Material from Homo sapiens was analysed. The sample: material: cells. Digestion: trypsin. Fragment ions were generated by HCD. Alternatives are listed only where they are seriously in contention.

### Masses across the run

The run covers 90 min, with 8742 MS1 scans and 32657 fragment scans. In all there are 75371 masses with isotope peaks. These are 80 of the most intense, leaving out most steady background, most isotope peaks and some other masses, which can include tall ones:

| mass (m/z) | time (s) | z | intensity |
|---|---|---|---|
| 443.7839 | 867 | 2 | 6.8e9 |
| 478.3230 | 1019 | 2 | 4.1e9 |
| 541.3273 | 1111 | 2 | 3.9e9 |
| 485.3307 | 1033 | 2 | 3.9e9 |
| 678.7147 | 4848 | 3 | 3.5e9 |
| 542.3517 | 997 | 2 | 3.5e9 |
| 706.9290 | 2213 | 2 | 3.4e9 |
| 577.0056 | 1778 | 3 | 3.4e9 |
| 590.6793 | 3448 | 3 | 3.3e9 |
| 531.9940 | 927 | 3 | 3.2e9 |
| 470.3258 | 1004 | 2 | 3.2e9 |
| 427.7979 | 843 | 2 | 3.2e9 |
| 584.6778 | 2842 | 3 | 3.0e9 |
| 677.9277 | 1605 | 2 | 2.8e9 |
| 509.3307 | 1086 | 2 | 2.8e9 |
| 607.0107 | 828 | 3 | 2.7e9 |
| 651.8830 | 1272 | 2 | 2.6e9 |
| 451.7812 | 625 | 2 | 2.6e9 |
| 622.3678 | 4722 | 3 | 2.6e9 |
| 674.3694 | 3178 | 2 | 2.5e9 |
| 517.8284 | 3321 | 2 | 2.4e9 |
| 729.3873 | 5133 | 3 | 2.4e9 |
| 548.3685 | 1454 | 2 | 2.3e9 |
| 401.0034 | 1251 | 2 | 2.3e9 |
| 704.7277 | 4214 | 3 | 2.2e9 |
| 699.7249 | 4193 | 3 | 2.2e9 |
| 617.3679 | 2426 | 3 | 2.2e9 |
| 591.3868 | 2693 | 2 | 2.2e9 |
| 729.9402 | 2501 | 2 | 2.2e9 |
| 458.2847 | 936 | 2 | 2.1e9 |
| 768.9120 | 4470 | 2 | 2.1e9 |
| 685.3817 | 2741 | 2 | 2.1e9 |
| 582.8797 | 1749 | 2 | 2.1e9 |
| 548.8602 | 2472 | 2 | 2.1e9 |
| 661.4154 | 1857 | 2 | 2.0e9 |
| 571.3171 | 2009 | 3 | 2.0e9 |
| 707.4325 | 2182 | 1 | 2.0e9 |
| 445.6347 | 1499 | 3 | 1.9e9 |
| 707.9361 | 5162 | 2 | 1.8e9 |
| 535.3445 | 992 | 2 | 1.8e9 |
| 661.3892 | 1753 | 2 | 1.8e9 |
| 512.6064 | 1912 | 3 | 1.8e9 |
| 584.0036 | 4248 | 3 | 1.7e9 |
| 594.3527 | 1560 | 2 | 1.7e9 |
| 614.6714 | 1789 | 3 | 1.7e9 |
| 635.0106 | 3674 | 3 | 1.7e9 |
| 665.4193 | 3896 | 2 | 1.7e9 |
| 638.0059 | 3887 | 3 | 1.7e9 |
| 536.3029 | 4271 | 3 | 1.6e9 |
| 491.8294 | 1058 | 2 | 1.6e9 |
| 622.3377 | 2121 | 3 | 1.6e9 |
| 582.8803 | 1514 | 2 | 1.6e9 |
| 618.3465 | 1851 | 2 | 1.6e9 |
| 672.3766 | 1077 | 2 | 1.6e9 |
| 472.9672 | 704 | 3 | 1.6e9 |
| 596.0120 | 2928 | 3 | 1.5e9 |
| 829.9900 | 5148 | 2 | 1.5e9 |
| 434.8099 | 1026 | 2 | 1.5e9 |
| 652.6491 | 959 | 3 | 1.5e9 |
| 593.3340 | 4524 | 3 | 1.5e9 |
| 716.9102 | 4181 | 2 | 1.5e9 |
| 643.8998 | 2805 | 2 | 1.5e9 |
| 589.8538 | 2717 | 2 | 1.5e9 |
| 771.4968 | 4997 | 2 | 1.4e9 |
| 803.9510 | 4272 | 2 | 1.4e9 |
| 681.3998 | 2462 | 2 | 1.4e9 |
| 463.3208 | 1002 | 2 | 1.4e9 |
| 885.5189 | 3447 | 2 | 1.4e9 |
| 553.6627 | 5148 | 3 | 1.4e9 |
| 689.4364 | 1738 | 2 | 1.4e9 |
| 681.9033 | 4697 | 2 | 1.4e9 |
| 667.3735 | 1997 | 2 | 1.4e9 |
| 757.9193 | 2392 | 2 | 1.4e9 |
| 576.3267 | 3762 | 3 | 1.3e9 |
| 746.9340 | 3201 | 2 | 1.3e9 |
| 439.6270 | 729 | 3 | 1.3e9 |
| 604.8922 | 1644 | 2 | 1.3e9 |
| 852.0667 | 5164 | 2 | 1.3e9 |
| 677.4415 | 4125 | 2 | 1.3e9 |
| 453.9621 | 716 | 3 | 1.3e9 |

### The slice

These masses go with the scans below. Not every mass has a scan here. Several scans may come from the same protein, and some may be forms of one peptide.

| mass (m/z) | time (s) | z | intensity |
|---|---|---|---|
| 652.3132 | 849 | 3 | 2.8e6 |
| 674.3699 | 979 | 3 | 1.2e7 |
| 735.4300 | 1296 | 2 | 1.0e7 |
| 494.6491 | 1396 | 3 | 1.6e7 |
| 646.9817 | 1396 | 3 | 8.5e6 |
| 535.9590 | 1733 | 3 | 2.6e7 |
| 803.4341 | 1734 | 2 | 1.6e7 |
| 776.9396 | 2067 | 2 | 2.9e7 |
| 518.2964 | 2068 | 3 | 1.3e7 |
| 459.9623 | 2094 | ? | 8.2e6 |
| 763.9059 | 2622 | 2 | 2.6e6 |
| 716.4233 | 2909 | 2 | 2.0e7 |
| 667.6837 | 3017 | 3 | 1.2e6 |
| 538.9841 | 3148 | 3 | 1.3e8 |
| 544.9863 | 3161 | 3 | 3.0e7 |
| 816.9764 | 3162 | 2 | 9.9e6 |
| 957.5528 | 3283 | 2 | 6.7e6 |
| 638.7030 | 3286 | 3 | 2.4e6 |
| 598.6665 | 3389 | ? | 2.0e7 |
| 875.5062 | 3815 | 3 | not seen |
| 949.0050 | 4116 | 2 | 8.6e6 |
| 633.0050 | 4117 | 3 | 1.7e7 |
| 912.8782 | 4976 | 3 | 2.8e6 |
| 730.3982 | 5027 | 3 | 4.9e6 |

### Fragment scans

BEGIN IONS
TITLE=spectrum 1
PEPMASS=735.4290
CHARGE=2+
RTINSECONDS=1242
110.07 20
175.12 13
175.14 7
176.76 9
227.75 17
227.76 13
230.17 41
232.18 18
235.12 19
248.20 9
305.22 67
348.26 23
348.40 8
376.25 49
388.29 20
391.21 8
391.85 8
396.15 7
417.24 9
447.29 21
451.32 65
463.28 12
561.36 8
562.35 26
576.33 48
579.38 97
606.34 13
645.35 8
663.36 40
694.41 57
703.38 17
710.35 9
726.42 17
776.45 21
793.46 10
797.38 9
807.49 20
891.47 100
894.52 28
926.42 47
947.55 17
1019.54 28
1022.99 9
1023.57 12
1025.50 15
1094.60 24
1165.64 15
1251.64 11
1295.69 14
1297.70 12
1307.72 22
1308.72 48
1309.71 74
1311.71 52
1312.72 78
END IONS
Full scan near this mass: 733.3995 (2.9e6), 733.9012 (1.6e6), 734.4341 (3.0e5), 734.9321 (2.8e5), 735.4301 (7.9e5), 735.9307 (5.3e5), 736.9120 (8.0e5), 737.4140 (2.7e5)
Ion assignments: 451.32 [y1 +K[TMTpro]] | 579.38 [y2 +Q] | 694.41 [y3 +D] | 807.49 [y4 +I] | 894.52 [y5 +S] | 1023.57 [y6 +E] | 1094.60 [y7 +A] | 376.25 [b1 +[TMTpro]-A] | 447.29 [b2 +A] | 576.33 [b3 +E] | 663.36 [b4 +S] | 776.45 [b5 +I] | 891.47 [b6 +D] | 1019.54 [b7 +Q] | 562.35 [y2-17] | 348.26 [a1] | 726.42 [parent-18(2+)] | 305.22 [whole tag]
Interpretation: [TMTpro]-AAESIDQK[TMTpro] - secure
Protein: Formin-binding protein 1 (FNBP1, Q96RU3)

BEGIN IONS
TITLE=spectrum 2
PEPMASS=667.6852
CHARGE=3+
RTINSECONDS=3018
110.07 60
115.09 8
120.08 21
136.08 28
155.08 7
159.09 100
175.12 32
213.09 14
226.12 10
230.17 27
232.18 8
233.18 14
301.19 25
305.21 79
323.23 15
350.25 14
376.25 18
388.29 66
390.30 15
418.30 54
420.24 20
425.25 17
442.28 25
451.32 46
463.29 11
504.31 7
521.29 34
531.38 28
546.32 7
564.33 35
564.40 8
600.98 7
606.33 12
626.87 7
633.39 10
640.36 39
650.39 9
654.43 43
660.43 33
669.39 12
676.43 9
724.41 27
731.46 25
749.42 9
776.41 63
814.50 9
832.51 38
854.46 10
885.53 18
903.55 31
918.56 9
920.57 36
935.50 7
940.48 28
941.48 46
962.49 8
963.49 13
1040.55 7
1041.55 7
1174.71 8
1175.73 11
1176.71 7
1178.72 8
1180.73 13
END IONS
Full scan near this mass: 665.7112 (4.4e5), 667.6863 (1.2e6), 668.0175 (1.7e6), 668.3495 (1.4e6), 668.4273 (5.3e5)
Ion assignments: 175.12 [y1 +R] | 442.28 [y4 +PGL] | 724.41 [y7 +GPQ] | 940.48 [y9 +SE] | 376.25 [b1 +[TMTpro]-A] | 463.29 [b2 +S] | 564.33 [b3 +T] | 776.41 [b5 +PD] | 962.49 [b6 +W] | 425.25 [y4-17] | 546.32 [b3-18] | 159.09 [imm. W] | 305.21 [whole tag]
Interpretation: [TMTpro]-ASTPDWVSEGPQPGLR - secure
Protein: Mitotic interactor and substrate of PLK1 (MISP, Q8IVT2)

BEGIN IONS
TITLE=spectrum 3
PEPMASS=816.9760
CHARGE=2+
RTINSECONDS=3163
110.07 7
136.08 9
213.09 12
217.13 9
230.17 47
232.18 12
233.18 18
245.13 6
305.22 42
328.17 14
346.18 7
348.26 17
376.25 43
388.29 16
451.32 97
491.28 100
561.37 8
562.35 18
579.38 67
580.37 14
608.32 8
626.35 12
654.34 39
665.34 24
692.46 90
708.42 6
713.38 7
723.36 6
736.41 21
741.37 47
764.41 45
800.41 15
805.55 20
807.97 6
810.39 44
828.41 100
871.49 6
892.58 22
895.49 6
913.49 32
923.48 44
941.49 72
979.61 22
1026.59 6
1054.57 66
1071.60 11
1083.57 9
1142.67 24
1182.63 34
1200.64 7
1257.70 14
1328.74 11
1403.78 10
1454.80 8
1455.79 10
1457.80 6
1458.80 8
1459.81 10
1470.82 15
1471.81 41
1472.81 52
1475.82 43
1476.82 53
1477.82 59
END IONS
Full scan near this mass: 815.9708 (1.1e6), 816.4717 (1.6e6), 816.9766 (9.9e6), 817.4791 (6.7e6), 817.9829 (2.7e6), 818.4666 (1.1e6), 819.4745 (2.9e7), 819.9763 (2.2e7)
Ion assignments: 451.32 [y1 +K[TMTpro]] | 579.38 [y2 +Q] | 692.46 [y3 +L] | 805.55 [y4 +I] | 892.58 [y5 +S] | 979.61 [y6 +S] | 1142.67 [y7 +Y] | 1257.70 [y8 +D] | 376.25 [b1 +[TMTpro]-A] | 491.28 [b2 +D] | 654.34 [b3 +Y] | 741.37 [b4 +S] | 828.41 [b5 +S] | 941.49 [b6 +I] | 1054.57 [b7 +L] | 1182.63 [b8 +Q] | 561.37 [y2-18] | 562.35 [y2-17] | 723.36 [b4-18] | 810.39 [b5-18] | 923.48 [b6-18] | 348.26 [a1] | 626.35 [a3] | 713.38 [a4] | 800.41 [a5] | 913.49 [a6] | 807.97 [parent-18(2+)] | 136.08 [imm. Y] | 305.22 [whole tag]
Interpretation: [TMTpro]-ADYSSILQK[TMTpro] - secure
Protein: Formin-binding protein 1 (FNBP1, Q96RU3)

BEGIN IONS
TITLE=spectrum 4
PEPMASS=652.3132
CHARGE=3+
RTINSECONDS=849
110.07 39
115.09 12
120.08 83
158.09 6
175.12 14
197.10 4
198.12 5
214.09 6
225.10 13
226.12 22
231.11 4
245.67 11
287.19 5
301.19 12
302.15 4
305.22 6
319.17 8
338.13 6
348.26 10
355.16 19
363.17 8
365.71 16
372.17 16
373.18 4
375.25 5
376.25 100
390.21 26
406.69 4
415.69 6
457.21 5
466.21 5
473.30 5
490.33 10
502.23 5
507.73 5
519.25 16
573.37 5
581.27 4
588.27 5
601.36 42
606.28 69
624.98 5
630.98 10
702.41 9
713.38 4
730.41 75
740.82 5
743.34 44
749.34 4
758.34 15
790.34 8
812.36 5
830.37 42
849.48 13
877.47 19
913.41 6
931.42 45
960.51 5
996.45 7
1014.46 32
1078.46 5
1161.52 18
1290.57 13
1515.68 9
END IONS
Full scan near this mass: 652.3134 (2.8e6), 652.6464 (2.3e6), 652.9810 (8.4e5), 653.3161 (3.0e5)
Ion assignments: 175.12 [y1 +R] | 319.17 [y3 +GS] | 390.21 [y4 +A] | 519.25 [y5 +E] | 606.28 [y6 +S] | 743.34 [y7 +H] | 372.17 [y7(2+)] | 830.37 [y8 +S] | 415.69 [y8(2+)] | 931.42 [y9 +T] | 466.21 [y9(2+)] | 1078.46 [y10 +M[Oxidation]] | 790.34 [y14(2+)] | 376.25 [b1 +[TMTpro]-A] | 473.30 [b2 +P] | 601.36 [b3 +Q] | 730.41 [b4 +E] | 877.47 [b5 +F] | 158.09 [y1-17] | 302.15 [y3-17] | 373.18 [y4-17] | 502.23 [y5-17] | 588.27 [y6-18] | 363.17 [y7-18(2+)] | 812.36 [y8-18] | 406.69 [y8-18(2+)] | 913.41 [y9-18] | 457.21 [y9-18(2+)] | 1014.46 [y10-64] | 1161.52 [y11-64] | 1290.57 [y12-64] | 1515.68 [y14-64] | 758.34 [y14-64(2+)] | 713.38 [b4-17] | 960.51 [b6-64] | 348.26 [a1] | 573.37 [a3] | 702.41 [a4] | 849.48 [a5] | 630.98 [parent-64(3+)] | 197.10 [int(SH-28)] | 198.12 [int(PQ-28)] | 225.10 [int(SH)] | 226.12 [int(PQ)] | 355.16 [int(PQE)] | 110.07 [imm. H] | 120.08 [imm. F] | 305.22 [whole tag]
Interpretation: [TMTpro]-APQEFM[Oxidation]TSHSEAGSR - secure
Protein: ADP-dependent glucokinase (ADPGK, Q9BRR6)

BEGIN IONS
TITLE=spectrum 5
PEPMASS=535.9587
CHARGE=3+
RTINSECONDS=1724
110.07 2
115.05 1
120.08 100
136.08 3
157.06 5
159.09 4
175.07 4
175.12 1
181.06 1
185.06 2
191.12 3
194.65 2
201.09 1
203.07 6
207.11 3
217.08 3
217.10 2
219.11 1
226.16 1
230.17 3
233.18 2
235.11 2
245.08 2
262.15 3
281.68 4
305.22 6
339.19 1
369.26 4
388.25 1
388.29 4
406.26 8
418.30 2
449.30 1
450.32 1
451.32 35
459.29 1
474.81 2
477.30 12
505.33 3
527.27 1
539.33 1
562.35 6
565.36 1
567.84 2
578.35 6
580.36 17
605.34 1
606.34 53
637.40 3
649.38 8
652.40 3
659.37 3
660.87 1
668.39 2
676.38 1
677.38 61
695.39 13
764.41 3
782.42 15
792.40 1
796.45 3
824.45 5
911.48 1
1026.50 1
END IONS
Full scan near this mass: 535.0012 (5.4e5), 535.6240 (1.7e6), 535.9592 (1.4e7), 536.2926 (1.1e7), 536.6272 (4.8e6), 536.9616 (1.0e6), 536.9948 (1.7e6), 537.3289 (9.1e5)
Ion assignments: 451.32 [y1 +K[TMTpro]] | 226.16 [y1(2+)] | 580.36 [y2 +E] | 695.39 [y3 +D] | 782.42 [y4 +S] | 406.26 [b1 +[TMTpro]-T] | 477.30 [b2 +A] | 606.34 [b3 +E] | 677.38 [b4 +A] | 824.45 [b5 +F] | 911.48 [b6 +S] | 1026.50 [b7 +D] | 562.35 [y2-18] | 281.68 [y2-18(2+)] | 339.19 [y3-18(2+)] | 764.41 [y4-18] | 459.29 [b2-18] | 659.37 [b4-18] | 449.30 [a2] | 578.35 [a3] | 649.38 [a4] | 796.45 [a5] | 175.07 [int(SD-28)] | 185.06 [int(SD-18)] | 191.12 [int(AF-28)] | 201.09 [int(AE)] | 203.07 [int(SD)] | 207.11 [int(FS-28)] | 217.08 [int(DE-28)] | 217.10 [int(FS-18)] | 219.11 [int(AF)] | 235.11 [int(FS)] | 245.08 [int(DE)] | 120.08 [imm. F] | 305.22 [whole tag]
Interpretation: [TMTpro]-TAEAFSDEK[TMTpro] - secure
Protein: tRNA (guanine(37)-N(1))-methyltransferase (TRMT5, Q32P41)

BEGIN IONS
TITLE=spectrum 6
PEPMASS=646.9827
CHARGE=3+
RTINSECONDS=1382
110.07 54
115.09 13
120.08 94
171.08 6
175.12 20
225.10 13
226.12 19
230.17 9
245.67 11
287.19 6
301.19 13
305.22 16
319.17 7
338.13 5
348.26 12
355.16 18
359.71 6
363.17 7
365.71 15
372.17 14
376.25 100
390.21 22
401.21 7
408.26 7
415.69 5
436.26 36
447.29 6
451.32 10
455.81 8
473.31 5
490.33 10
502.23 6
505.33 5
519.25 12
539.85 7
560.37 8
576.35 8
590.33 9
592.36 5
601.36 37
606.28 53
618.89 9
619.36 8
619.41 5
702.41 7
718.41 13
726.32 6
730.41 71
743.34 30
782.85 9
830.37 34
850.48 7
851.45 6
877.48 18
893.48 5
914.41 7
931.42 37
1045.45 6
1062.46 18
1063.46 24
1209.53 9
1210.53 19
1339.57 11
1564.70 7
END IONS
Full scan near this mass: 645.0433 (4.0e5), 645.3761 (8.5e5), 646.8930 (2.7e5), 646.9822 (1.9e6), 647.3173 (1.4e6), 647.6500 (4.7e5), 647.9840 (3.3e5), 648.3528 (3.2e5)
Compared with scan 4, this peptide measures about 15.99 Da lighter. The peaks in common include that scan's y4, y5, y6, y7, y7(2+), y8, y8(2+) and y9. Moved by the same mass: that scan's y10 to 1062.46.
Ion assignments: 175.12 [y1 +R] | 319.17 [y3 +GS] | 390.21 [y4 +A] | 519.25 [y5 +E] | 606.28 [y6 +S] | 743.34 [y7 +H] | 372.17 [y7(2+)] | 830.37 [y8 +S] | 415.69 [y8(2+)] | 931.42 [y9 +T] | 1062.46 [y10 +M] | 1209.53 [y11 +F] | 376.25 [b1 +[TMTpro]-A] | 473.31 [b2 +P] | 601.36 [b3 +Q] | 730.41 [b4 +E] | 877.48 [b5 +F] | 502.23 [y5-17] | 726.32 [y7-17] | 363.17 [y7-18(2+)] | 348.26 [a1] | 702.41 [a4] | 225.10 [int(SH)] | 226.12 [int(PQ)] | 355.16 [int(PQE)] | 110.07 [imm. H] | 120.08 [imm. F] | 305.22 [whole tag] | 1063.46 [y10 M+1]
Interpretation: [TMTpro]-APQEFMTSHSEAGSR - secure
Protein: ADP-dependent glucokinase (ADPGK, Q9BRR6)

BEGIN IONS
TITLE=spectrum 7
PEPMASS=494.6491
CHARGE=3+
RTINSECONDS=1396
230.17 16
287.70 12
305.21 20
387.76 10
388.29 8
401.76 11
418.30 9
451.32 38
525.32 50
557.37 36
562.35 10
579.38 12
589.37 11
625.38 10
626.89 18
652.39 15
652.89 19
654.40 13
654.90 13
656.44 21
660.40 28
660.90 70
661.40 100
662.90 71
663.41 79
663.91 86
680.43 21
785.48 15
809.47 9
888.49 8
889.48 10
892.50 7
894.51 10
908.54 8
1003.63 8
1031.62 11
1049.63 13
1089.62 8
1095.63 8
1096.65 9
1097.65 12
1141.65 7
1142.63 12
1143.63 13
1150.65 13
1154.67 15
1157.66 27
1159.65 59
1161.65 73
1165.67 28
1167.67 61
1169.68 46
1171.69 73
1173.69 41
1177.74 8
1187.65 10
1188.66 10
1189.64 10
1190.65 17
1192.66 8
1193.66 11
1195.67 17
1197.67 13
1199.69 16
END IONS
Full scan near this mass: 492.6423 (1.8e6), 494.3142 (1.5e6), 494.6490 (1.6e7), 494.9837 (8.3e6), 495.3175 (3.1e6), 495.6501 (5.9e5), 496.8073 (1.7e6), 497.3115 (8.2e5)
Ion assignments: 451.32 [y1 +K[TMTpro]] | 579.38 [y2 +Q] | 680.43 [y3 +T] | 809.47 [y4 +E] | 908.54 [y5 +V] | 418.30 [b1 +[TMTpro]-L] | 287.70 [b2(2+) +R] | 401.76 [b4(2+) +VE] | 1031.62 [b6 +TQ] | 562.35 [y2-17] | 663.41 [y3-17] | 557.37 [b2-17] | 656.44 [b3-17] | 785.48 [b4-17] | 1003.63 [a6] | 305.21 [whole tag]
Interpretation: [TMTpro]-LRVETQK[TMTpro] - secure
Protein: Formin-binding protein 1 (FNBP1, Q96RU3)

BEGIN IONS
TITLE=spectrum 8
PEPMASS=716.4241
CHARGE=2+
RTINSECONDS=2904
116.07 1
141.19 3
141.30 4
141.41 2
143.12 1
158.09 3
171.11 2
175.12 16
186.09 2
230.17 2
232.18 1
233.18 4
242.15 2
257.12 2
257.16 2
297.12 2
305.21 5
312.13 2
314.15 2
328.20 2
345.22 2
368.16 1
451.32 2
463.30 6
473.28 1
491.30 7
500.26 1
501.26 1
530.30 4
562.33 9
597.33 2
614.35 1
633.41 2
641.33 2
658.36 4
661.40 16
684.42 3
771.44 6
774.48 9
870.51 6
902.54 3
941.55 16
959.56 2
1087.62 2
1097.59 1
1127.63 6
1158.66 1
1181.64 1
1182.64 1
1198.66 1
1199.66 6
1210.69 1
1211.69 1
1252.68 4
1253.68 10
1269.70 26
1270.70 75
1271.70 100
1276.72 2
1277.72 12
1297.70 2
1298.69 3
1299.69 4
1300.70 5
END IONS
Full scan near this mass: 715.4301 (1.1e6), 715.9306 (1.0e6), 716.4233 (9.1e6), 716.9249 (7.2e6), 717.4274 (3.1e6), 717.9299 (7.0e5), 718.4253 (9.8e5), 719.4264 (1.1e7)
Ion assignments: 175.12 [y1 +R] | 345.22 [y3 +AV] | 473.28 [y4 +Q] | 530.30 [y5 +G] | 658.36 [y6 +Q] | 771.44 [y7 +I] | 870.51 [y8 +V] | 941.55 [y9 +A] | 491.30 [b1 +[TMTpro]-W] | 562.33 [b2 +A] | 661.40 [b3 +V] | 774.48 [b4 +I] | 902.54 [b5 +Q] | 959.56 [b6 +G] | 1087.62 [b7 +Q] | 1158.66 [b8 +A] | 158.09 [y1-17] | 257.16 [y2-17] | 328.20 [y3-17] | 641.33 [y6-17] | 463.30 [a1] | 633.41 [a3] | 257.12 [int(GQA)] | 314.15 [int(QGQ)] | 305.21 [whole tag]
Interpretation: [TMTpro]-WAVIQGQAVR - secure
Protein: Mitotic interactor and substrate of PLK1 (MISP, Q8IVT2)

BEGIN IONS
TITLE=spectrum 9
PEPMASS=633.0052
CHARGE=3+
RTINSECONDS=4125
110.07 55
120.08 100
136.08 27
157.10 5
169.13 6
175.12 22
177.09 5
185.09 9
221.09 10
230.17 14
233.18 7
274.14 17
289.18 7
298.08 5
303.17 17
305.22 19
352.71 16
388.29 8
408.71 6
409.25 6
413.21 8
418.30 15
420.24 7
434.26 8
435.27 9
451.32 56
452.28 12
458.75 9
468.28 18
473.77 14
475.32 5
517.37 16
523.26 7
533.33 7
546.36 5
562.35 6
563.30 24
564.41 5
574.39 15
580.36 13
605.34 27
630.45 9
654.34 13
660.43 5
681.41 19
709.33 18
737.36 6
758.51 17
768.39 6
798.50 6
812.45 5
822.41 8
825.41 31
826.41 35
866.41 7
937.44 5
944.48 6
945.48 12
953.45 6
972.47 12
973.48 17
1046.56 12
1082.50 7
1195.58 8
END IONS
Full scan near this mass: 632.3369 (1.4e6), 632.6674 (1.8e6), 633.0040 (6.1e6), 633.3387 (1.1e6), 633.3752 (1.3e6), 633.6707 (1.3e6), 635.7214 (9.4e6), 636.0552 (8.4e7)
Ion assignments: 451.32 [y1 +K[TMTpro]] | 580.36 [y2 +E] | 681.41 [y3 +T] | 812.45 [y4 +M] | 452.28 [b1 +[TMTpro]-F] | 654.34 [b3 +SD] | 768.39 [b4 +N] | 825.41 [b5 +G] | 972.47 [b6 +F] | 562.35 [y2-18] | 944.48 [a6] | 120.08 [imm. F] | 305.22 [whole tag]
Interpretation: [TMTpro]-FSDNGFLMTEK[TMTpro] - secure
Protein: Beta-mannosidase (MANBA, O00462)

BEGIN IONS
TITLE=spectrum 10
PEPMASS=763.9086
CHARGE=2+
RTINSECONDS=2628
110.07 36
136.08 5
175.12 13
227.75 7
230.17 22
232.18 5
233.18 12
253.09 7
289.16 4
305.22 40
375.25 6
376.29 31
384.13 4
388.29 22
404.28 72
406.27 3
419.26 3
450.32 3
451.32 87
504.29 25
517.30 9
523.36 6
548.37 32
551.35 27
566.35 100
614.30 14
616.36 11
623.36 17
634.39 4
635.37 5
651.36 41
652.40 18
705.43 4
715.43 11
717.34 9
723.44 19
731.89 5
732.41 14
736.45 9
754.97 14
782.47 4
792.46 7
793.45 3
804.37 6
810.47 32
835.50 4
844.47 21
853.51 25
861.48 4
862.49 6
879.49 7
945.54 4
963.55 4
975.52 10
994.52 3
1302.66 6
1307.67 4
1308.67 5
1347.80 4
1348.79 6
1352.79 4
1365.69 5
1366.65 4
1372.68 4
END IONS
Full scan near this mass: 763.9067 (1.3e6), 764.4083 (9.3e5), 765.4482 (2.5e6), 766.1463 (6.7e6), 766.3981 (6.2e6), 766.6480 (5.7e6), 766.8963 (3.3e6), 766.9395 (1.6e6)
Ion assignments: 451.32 [y1 +K[TMTpro]] | 566.35 [y2 +D] | 717.34 [y3 +C[Trioxidation]] | 804.37 [y4 +S] | 404.28 [b1 +[TMTpro]-V] | 551.35 [b2 +F] | 652.40 [b3 +T] | 723.44 [b4 +A] | 810.47 [b5 +S] | 634.39 [b3-18] | 705.43 [b4-18] | 792.46 [b5-18] | 376.29 [a1] | 523.36 [a2] | 782.47 [a5] | 305.22 [whole tag]
Interpretation: [TMTpro]-VFTASC[Trioxidation]DK[TMTpro] - probable
Protein: mRNA export factor RAE1 (RAE1, P78406)

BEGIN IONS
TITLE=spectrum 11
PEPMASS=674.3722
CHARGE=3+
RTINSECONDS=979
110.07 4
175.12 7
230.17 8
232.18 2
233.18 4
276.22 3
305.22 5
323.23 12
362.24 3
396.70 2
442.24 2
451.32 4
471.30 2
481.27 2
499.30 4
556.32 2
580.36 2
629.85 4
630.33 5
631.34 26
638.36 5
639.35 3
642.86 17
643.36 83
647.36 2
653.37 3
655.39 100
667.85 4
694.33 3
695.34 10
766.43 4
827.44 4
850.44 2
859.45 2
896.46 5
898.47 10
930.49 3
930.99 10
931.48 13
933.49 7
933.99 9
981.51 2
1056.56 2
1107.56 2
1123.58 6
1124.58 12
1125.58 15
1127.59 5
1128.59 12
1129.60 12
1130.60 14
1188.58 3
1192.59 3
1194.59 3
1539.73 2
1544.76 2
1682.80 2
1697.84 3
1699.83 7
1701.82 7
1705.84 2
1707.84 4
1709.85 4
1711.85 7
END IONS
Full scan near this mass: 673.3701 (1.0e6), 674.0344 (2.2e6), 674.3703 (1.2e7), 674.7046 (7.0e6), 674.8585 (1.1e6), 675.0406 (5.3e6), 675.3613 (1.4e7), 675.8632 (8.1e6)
Ion assignments: -
Interpretation: no peptide assigned

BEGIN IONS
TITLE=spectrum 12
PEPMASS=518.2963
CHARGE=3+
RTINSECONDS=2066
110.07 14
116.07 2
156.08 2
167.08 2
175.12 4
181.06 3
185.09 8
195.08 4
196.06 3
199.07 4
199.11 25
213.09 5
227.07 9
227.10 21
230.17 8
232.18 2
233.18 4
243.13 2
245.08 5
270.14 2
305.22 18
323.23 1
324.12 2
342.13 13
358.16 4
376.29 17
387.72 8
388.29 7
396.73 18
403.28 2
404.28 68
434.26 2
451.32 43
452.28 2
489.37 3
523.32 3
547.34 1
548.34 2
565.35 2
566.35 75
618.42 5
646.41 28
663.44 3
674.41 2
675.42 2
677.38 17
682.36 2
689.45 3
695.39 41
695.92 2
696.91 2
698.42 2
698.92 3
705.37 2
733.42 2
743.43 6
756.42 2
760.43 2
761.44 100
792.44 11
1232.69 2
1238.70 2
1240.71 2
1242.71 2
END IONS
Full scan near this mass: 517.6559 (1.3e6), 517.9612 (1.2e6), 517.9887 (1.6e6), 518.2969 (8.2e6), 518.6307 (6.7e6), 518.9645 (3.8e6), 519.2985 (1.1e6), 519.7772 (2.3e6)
Ion assignments: 451.32 [y1 +K[TMTpro]] | 566.35 [y2 +D] | 695.39 [y3 +E] | 792.44 [y4 +P] | 396.73 [y4(2+)] | 404.28 [b1 +[TMTpro]-V] | 646.41 [b3 +IE] | 761.44 [b4 +D] | 548.34 [y2-18] | 677.38 [y3-18] | 387.72 [y4-18(2+)] | 743.43 [b4-18] | 376.29 [a1] | 489.37 [a2] | 618.42 [a3] | 185.09 [int(DP-28)] | 199.11 [int(PE-28)] | 213.09 [int(DP)] | 227.07 [int(ED-18)] | 227.10 [int(PE)] | 243.13 [int(IE)] | 245.08 [int(ED)] | 324.12 [int(EDP-18)] | 342.13 [int(EDP)] | 358.16 [int(IED)] | 305.22 [whole tag]
Interpretation: [TMTpro]-VIEDPEDK[TMTpro] - secure
Protein: tRNA (guanine(37)-N(1))-methyltransferase (TRMT5, Q32P41)

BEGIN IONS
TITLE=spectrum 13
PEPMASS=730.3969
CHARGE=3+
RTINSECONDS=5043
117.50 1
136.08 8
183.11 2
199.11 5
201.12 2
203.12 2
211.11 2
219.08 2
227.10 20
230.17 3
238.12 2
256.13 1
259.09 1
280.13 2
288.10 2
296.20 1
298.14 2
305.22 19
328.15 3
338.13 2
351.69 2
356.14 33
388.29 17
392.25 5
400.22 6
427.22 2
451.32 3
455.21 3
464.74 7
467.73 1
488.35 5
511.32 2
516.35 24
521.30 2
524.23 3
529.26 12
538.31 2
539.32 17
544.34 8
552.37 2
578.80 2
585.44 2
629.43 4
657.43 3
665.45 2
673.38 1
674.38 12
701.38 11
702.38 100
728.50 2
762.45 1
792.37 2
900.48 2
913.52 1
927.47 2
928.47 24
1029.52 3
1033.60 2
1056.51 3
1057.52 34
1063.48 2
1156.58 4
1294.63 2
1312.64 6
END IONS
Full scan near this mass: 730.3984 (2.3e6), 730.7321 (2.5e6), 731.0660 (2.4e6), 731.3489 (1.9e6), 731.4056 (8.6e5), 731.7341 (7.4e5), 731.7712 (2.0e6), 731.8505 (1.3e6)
Ion assignments: -
Interpretation: not identified

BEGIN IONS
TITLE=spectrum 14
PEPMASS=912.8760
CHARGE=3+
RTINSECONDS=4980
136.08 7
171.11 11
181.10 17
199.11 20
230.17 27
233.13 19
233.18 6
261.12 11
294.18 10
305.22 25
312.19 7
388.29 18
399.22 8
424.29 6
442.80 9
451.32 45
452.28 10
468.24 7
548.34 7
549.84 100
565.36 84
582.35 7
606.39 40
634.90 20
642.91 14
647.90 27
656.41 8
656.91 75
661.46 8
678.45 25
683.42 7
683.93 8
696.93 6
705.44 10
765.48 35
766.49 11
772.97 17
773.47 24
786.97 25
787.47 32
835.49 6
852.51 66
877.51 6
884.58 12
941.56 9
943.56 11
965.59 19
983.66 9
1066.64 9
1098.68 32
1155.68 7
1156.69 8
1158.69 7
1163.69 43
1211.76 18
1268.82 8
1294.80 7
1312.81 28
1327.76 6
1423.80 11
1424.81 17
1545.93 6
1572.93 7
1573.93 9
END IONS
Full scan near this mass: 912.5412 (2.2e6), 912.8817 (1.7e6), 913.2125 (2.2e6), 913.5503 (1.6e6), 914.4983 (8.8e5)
Ion assignments: 451.32 [y1 +K[TMTpro]] | 565.36 [y2 +N] | 678.45 [y3 +I] | 765.48 [y4 +S] | 852.51 [y5 +S] | 965.59 [y6 +I] | 1066.64 [y7 +T] | 1163.69 [y8 +P] | 582.35 [y8(2+)] | 1423.80 [y10 +PY] | 452.28 [b1 +[TMTpro]-F] | 884.58 [b2 +K[TMTpro]] | 442.80 [b2(2+)] | 983.66 [b3 +V] | 1098.68 [b4 +D] | 549.84 [b4(2+)] | 1211.76 [b5 +L] | 606.39 [b5(2+)] | 1312.81 [b6 +T] | 656.91 [b6(2+)] | 705.44 [b7(2+) +P] | 1572.93 [b8 +Y] | 786.97 [b8(2+)] | 548.34 [y2-17] | 1294.80 [b6-18] | 647.90 [b6-18(2+)] | 877.51 [b10-17(2+)] | 424.29 [a1] | 171.11 [int(TP-28)] | 181.10 [int(TP-18)] | 199.11 [int(TP)] | 233.13 [int(PY-28)] | 261.12 [int(PY)] | 294.18 [int(LTP-18)] | 312.19 [int(LTP)] | 399.22 [int(PTIS)] | 136.08 [imm. Y] | 305.22 [whole tag] | 787.47 [b8(2+) M+1] | 1424.81 [y10 M+1] | 1573.93 [b8 M+1]
Interpretation: [TMTpro]-FK[TMTpro]VDLTPYPTISSINK[TMTpro] via the M+1 peak - secure
Protein: Maleylacetoacetate isomerase (GSTZ1, O43708)

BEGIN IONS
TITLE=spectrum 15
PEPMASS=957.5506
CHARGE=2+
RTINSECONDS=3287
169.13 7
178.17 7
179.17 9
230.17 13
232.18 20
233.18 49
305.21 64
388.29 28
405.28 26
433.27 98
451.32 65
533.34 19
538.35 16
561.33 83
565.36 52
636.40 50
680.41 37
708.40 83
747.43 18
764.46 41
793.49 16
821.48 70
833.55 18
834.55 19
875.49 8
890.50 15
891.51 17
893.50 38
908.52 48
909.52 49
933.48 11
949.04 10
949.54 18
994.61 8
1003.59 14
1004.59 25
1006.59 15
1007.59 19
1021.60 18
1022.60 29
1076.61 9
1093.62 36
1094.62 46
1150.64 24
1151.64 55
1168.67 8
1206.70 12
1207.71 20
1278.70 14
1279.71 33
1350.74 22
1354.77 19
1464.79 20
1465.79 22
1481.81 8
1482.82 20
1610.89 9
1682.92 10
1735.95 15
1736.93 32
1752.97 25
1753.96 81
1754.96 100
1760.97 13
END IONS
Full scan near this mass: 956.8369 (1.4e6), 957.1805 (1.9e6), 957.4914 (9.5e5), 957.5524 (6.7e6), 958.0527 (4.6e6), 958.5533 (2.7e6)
Ion assignments: 451.32 [y1 +K[TMTpro]] | 565.36 [y2 +N] | 636.40 [y3 +A] | 764.46 [y4 +Q] | 893.50 [y5 +E] | 1006.59 [y6 +L] | 1093.62 [y7 +S] | 1206.70 [y8 +L] | 433.27 [b1 +[TMTpro]-Q] | 561.33 [b2 +Q] | 708.40 [b3 +F] | 821.48 [b4 +L] | 908.52 [b5 +S] | 1021.60 [b6 +L] | 1150.64 [b7 +E] | 1278.70 [b8 +Q] | 747.43 [y4-17] | 875.49 [y5-18] | 890.50 [b5-18] | 1003.59 [b6-18] | 405.28 [a1] | 533.34 [a2] | 680.41 [a3] | 793.49 [a4] | 949.04 [parent-17(2+)] | 305.21 [whole tag] | 909.52 [b5 M+1] | 949.54 [parent-17(2+) M+1] | 1007.59 [y6 M+1] | 1094.62 [y7 M+1]
Interpretation: [TMTpro]-QQFLSLEQANK[TMTpro] - secure
Protein: Mitotic interactor and substrate of PLK1 (MISP, Q8IVT2)

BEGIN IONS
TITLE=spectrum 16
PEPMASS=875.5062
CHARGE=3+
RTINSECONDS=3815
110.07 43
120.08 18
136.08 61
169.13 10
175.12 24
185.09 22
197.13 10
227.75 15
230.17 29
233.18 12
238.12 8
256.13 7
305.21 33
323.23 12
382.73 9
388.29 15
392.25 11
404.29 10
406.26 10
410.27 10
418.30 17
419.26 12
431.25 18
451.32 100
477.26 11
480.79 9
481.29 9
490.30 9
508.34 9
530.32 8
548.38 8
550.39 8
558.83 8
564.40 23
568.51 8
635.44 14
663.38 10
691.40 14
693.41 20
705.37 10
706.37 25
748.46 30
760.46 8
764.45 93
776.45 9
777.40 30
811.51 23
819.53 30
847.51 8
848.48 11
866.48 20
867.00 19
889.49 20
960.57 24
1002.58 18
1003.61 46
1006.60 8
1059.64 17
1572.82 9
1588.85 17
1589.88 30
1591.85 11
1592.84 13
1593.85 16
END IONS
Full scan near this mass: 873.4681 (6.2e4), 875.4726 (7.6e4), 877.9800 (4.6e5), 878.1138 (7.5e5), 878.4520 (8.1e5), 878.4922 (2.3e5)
Ion assignments: 451.32 [y1 +K[TMTpro]] | 564.40 [y2 +I] | 635.44 [y3 +A] | 819.53 [y5 +PS] | 410.27 [y5(2+)] | 1003.61 [y7 +PS] | 406.26 [b1 +[TMTpro]-T] | 693.41 [b4 +SSL] | 764.45 [b5 +A] | 960.57 [b7 +PV] | 1059.64 [b8 +V] | 238.12 [int(PSA-18)] | 256.13 [int(PSA)] | 305.21 [whole tag]
Interpretation: [TMTpro]-TSSLAPVVGTTTTTPSPSAIK[TMTpro] - secure
Protein: Proline-rich protein PRCC (PRCC, Q92733)

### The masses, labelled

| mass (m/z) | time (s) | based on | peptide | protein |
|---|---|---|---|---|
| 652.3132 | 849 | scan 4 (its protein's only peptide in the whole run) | [TMTpro]-APQEFM[Oxidation]TSHSEAGSR | ADPGK (rests on one peptide) |
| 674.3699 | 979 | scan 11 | not assigned | - |
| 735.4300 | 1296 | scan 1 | [TMTpro]-AAESIDQK[TMTpro] | FNBP1 |
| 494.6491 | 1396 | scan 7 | [TMTpro]-LRVETQK[TMTpro] | FNBP1 |
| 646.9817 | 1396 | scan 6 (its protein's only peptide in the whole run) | [TMTpro]-APQEFMTSHSEAGSR | ADPGK (rests on one peptide) |
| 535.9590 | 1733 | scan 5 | [TMTpro]-TAEAFSDEK[TMTpro] | TRMT5 |
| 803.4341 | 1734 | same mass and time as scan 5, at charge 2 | [TMTpro]-TAEAFSDEK[TMTpro] | TRMT5 |
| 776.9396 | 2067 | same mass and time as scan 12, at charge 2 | [TMTpro]-VIEDPEDK[TMTpro] | TRMT5 |
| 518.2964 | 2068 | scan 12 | [TMTpro]-VIEDPEDK[TMTpro] | TRMT5 |
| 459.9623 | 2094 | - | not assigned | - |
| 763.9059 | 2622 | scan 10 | [TMTpro]-VFTASC[Trioxidation]DK[TMTpro] | RAE1 |
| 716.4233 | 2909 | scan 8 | [TMTpro]-WAVIQGQAVR | MISP |
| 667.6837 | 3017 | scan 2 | [TMTpro]-ASTPDWVSEGPQPGLR | MISP |
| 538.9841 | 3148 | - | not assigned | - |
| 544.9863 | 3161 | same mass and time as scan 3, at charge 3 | [TMTpro]-ADYSSILQK[TMTpro] | FNBP1 |
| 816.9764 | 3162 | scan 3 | [TMTpro]-ADYSSILQK[TMTpro] | FNBP1 |
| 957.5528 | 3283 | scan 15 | [TMTpro]-QQFLSLEQANK[TMTpro] | MISP |
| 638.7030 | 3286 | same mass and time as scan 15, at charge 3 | [TMTpro]-QQFLSLEQANK[TMTpro] | MISP |
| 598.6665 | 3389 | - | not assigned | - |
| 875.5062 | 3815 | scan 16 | [TMTpro]-TSSLAPVVGTTTTTPSPSAIK[TMTpro] | PRCC |
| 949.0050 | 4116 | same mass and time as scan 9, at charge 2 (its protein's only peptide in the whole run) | [TMTpro]-FSDNGFLMTEK[TMTpro] | MANBA (rests on one peptide) |
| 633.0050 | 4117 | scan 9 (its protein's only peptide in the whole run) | [TMTpro]-FSDNGFLMTEK[TMTpro] | MANBA (rests on one peptide) |
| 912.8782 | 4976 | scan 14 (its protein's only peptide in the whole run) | [TMTpro]-FK[TMTpro]VDLTPYPTISSINK[TMTpro] via the M+1 peak | GSTZ1 (rests on one peptide) |
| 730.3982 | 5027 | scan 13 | not assigned | - |

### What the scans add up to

- Scans 1, 3 and 7: 3 peptides of Formin-binding protein 1 (FNBP1, Q96RU3). These scans cover residues 188-196, 255-262 and 468-474 of its 617 residues.
- Scans 2, 8 and 15: 3 peptides of Mitotic interactor and substrate of PLK1 (MISP, Q8IVT2). These scans cover residues 144-153, 198-208 and 375-390 of its 679 residues.
- Scans 5 and 12: 2 peptides of tRNA (guanine(37)-N(1))-methyltransferase (TRMT5, Q32P41). These scans cover residues 126-133 and 494-502 of its 509 residues.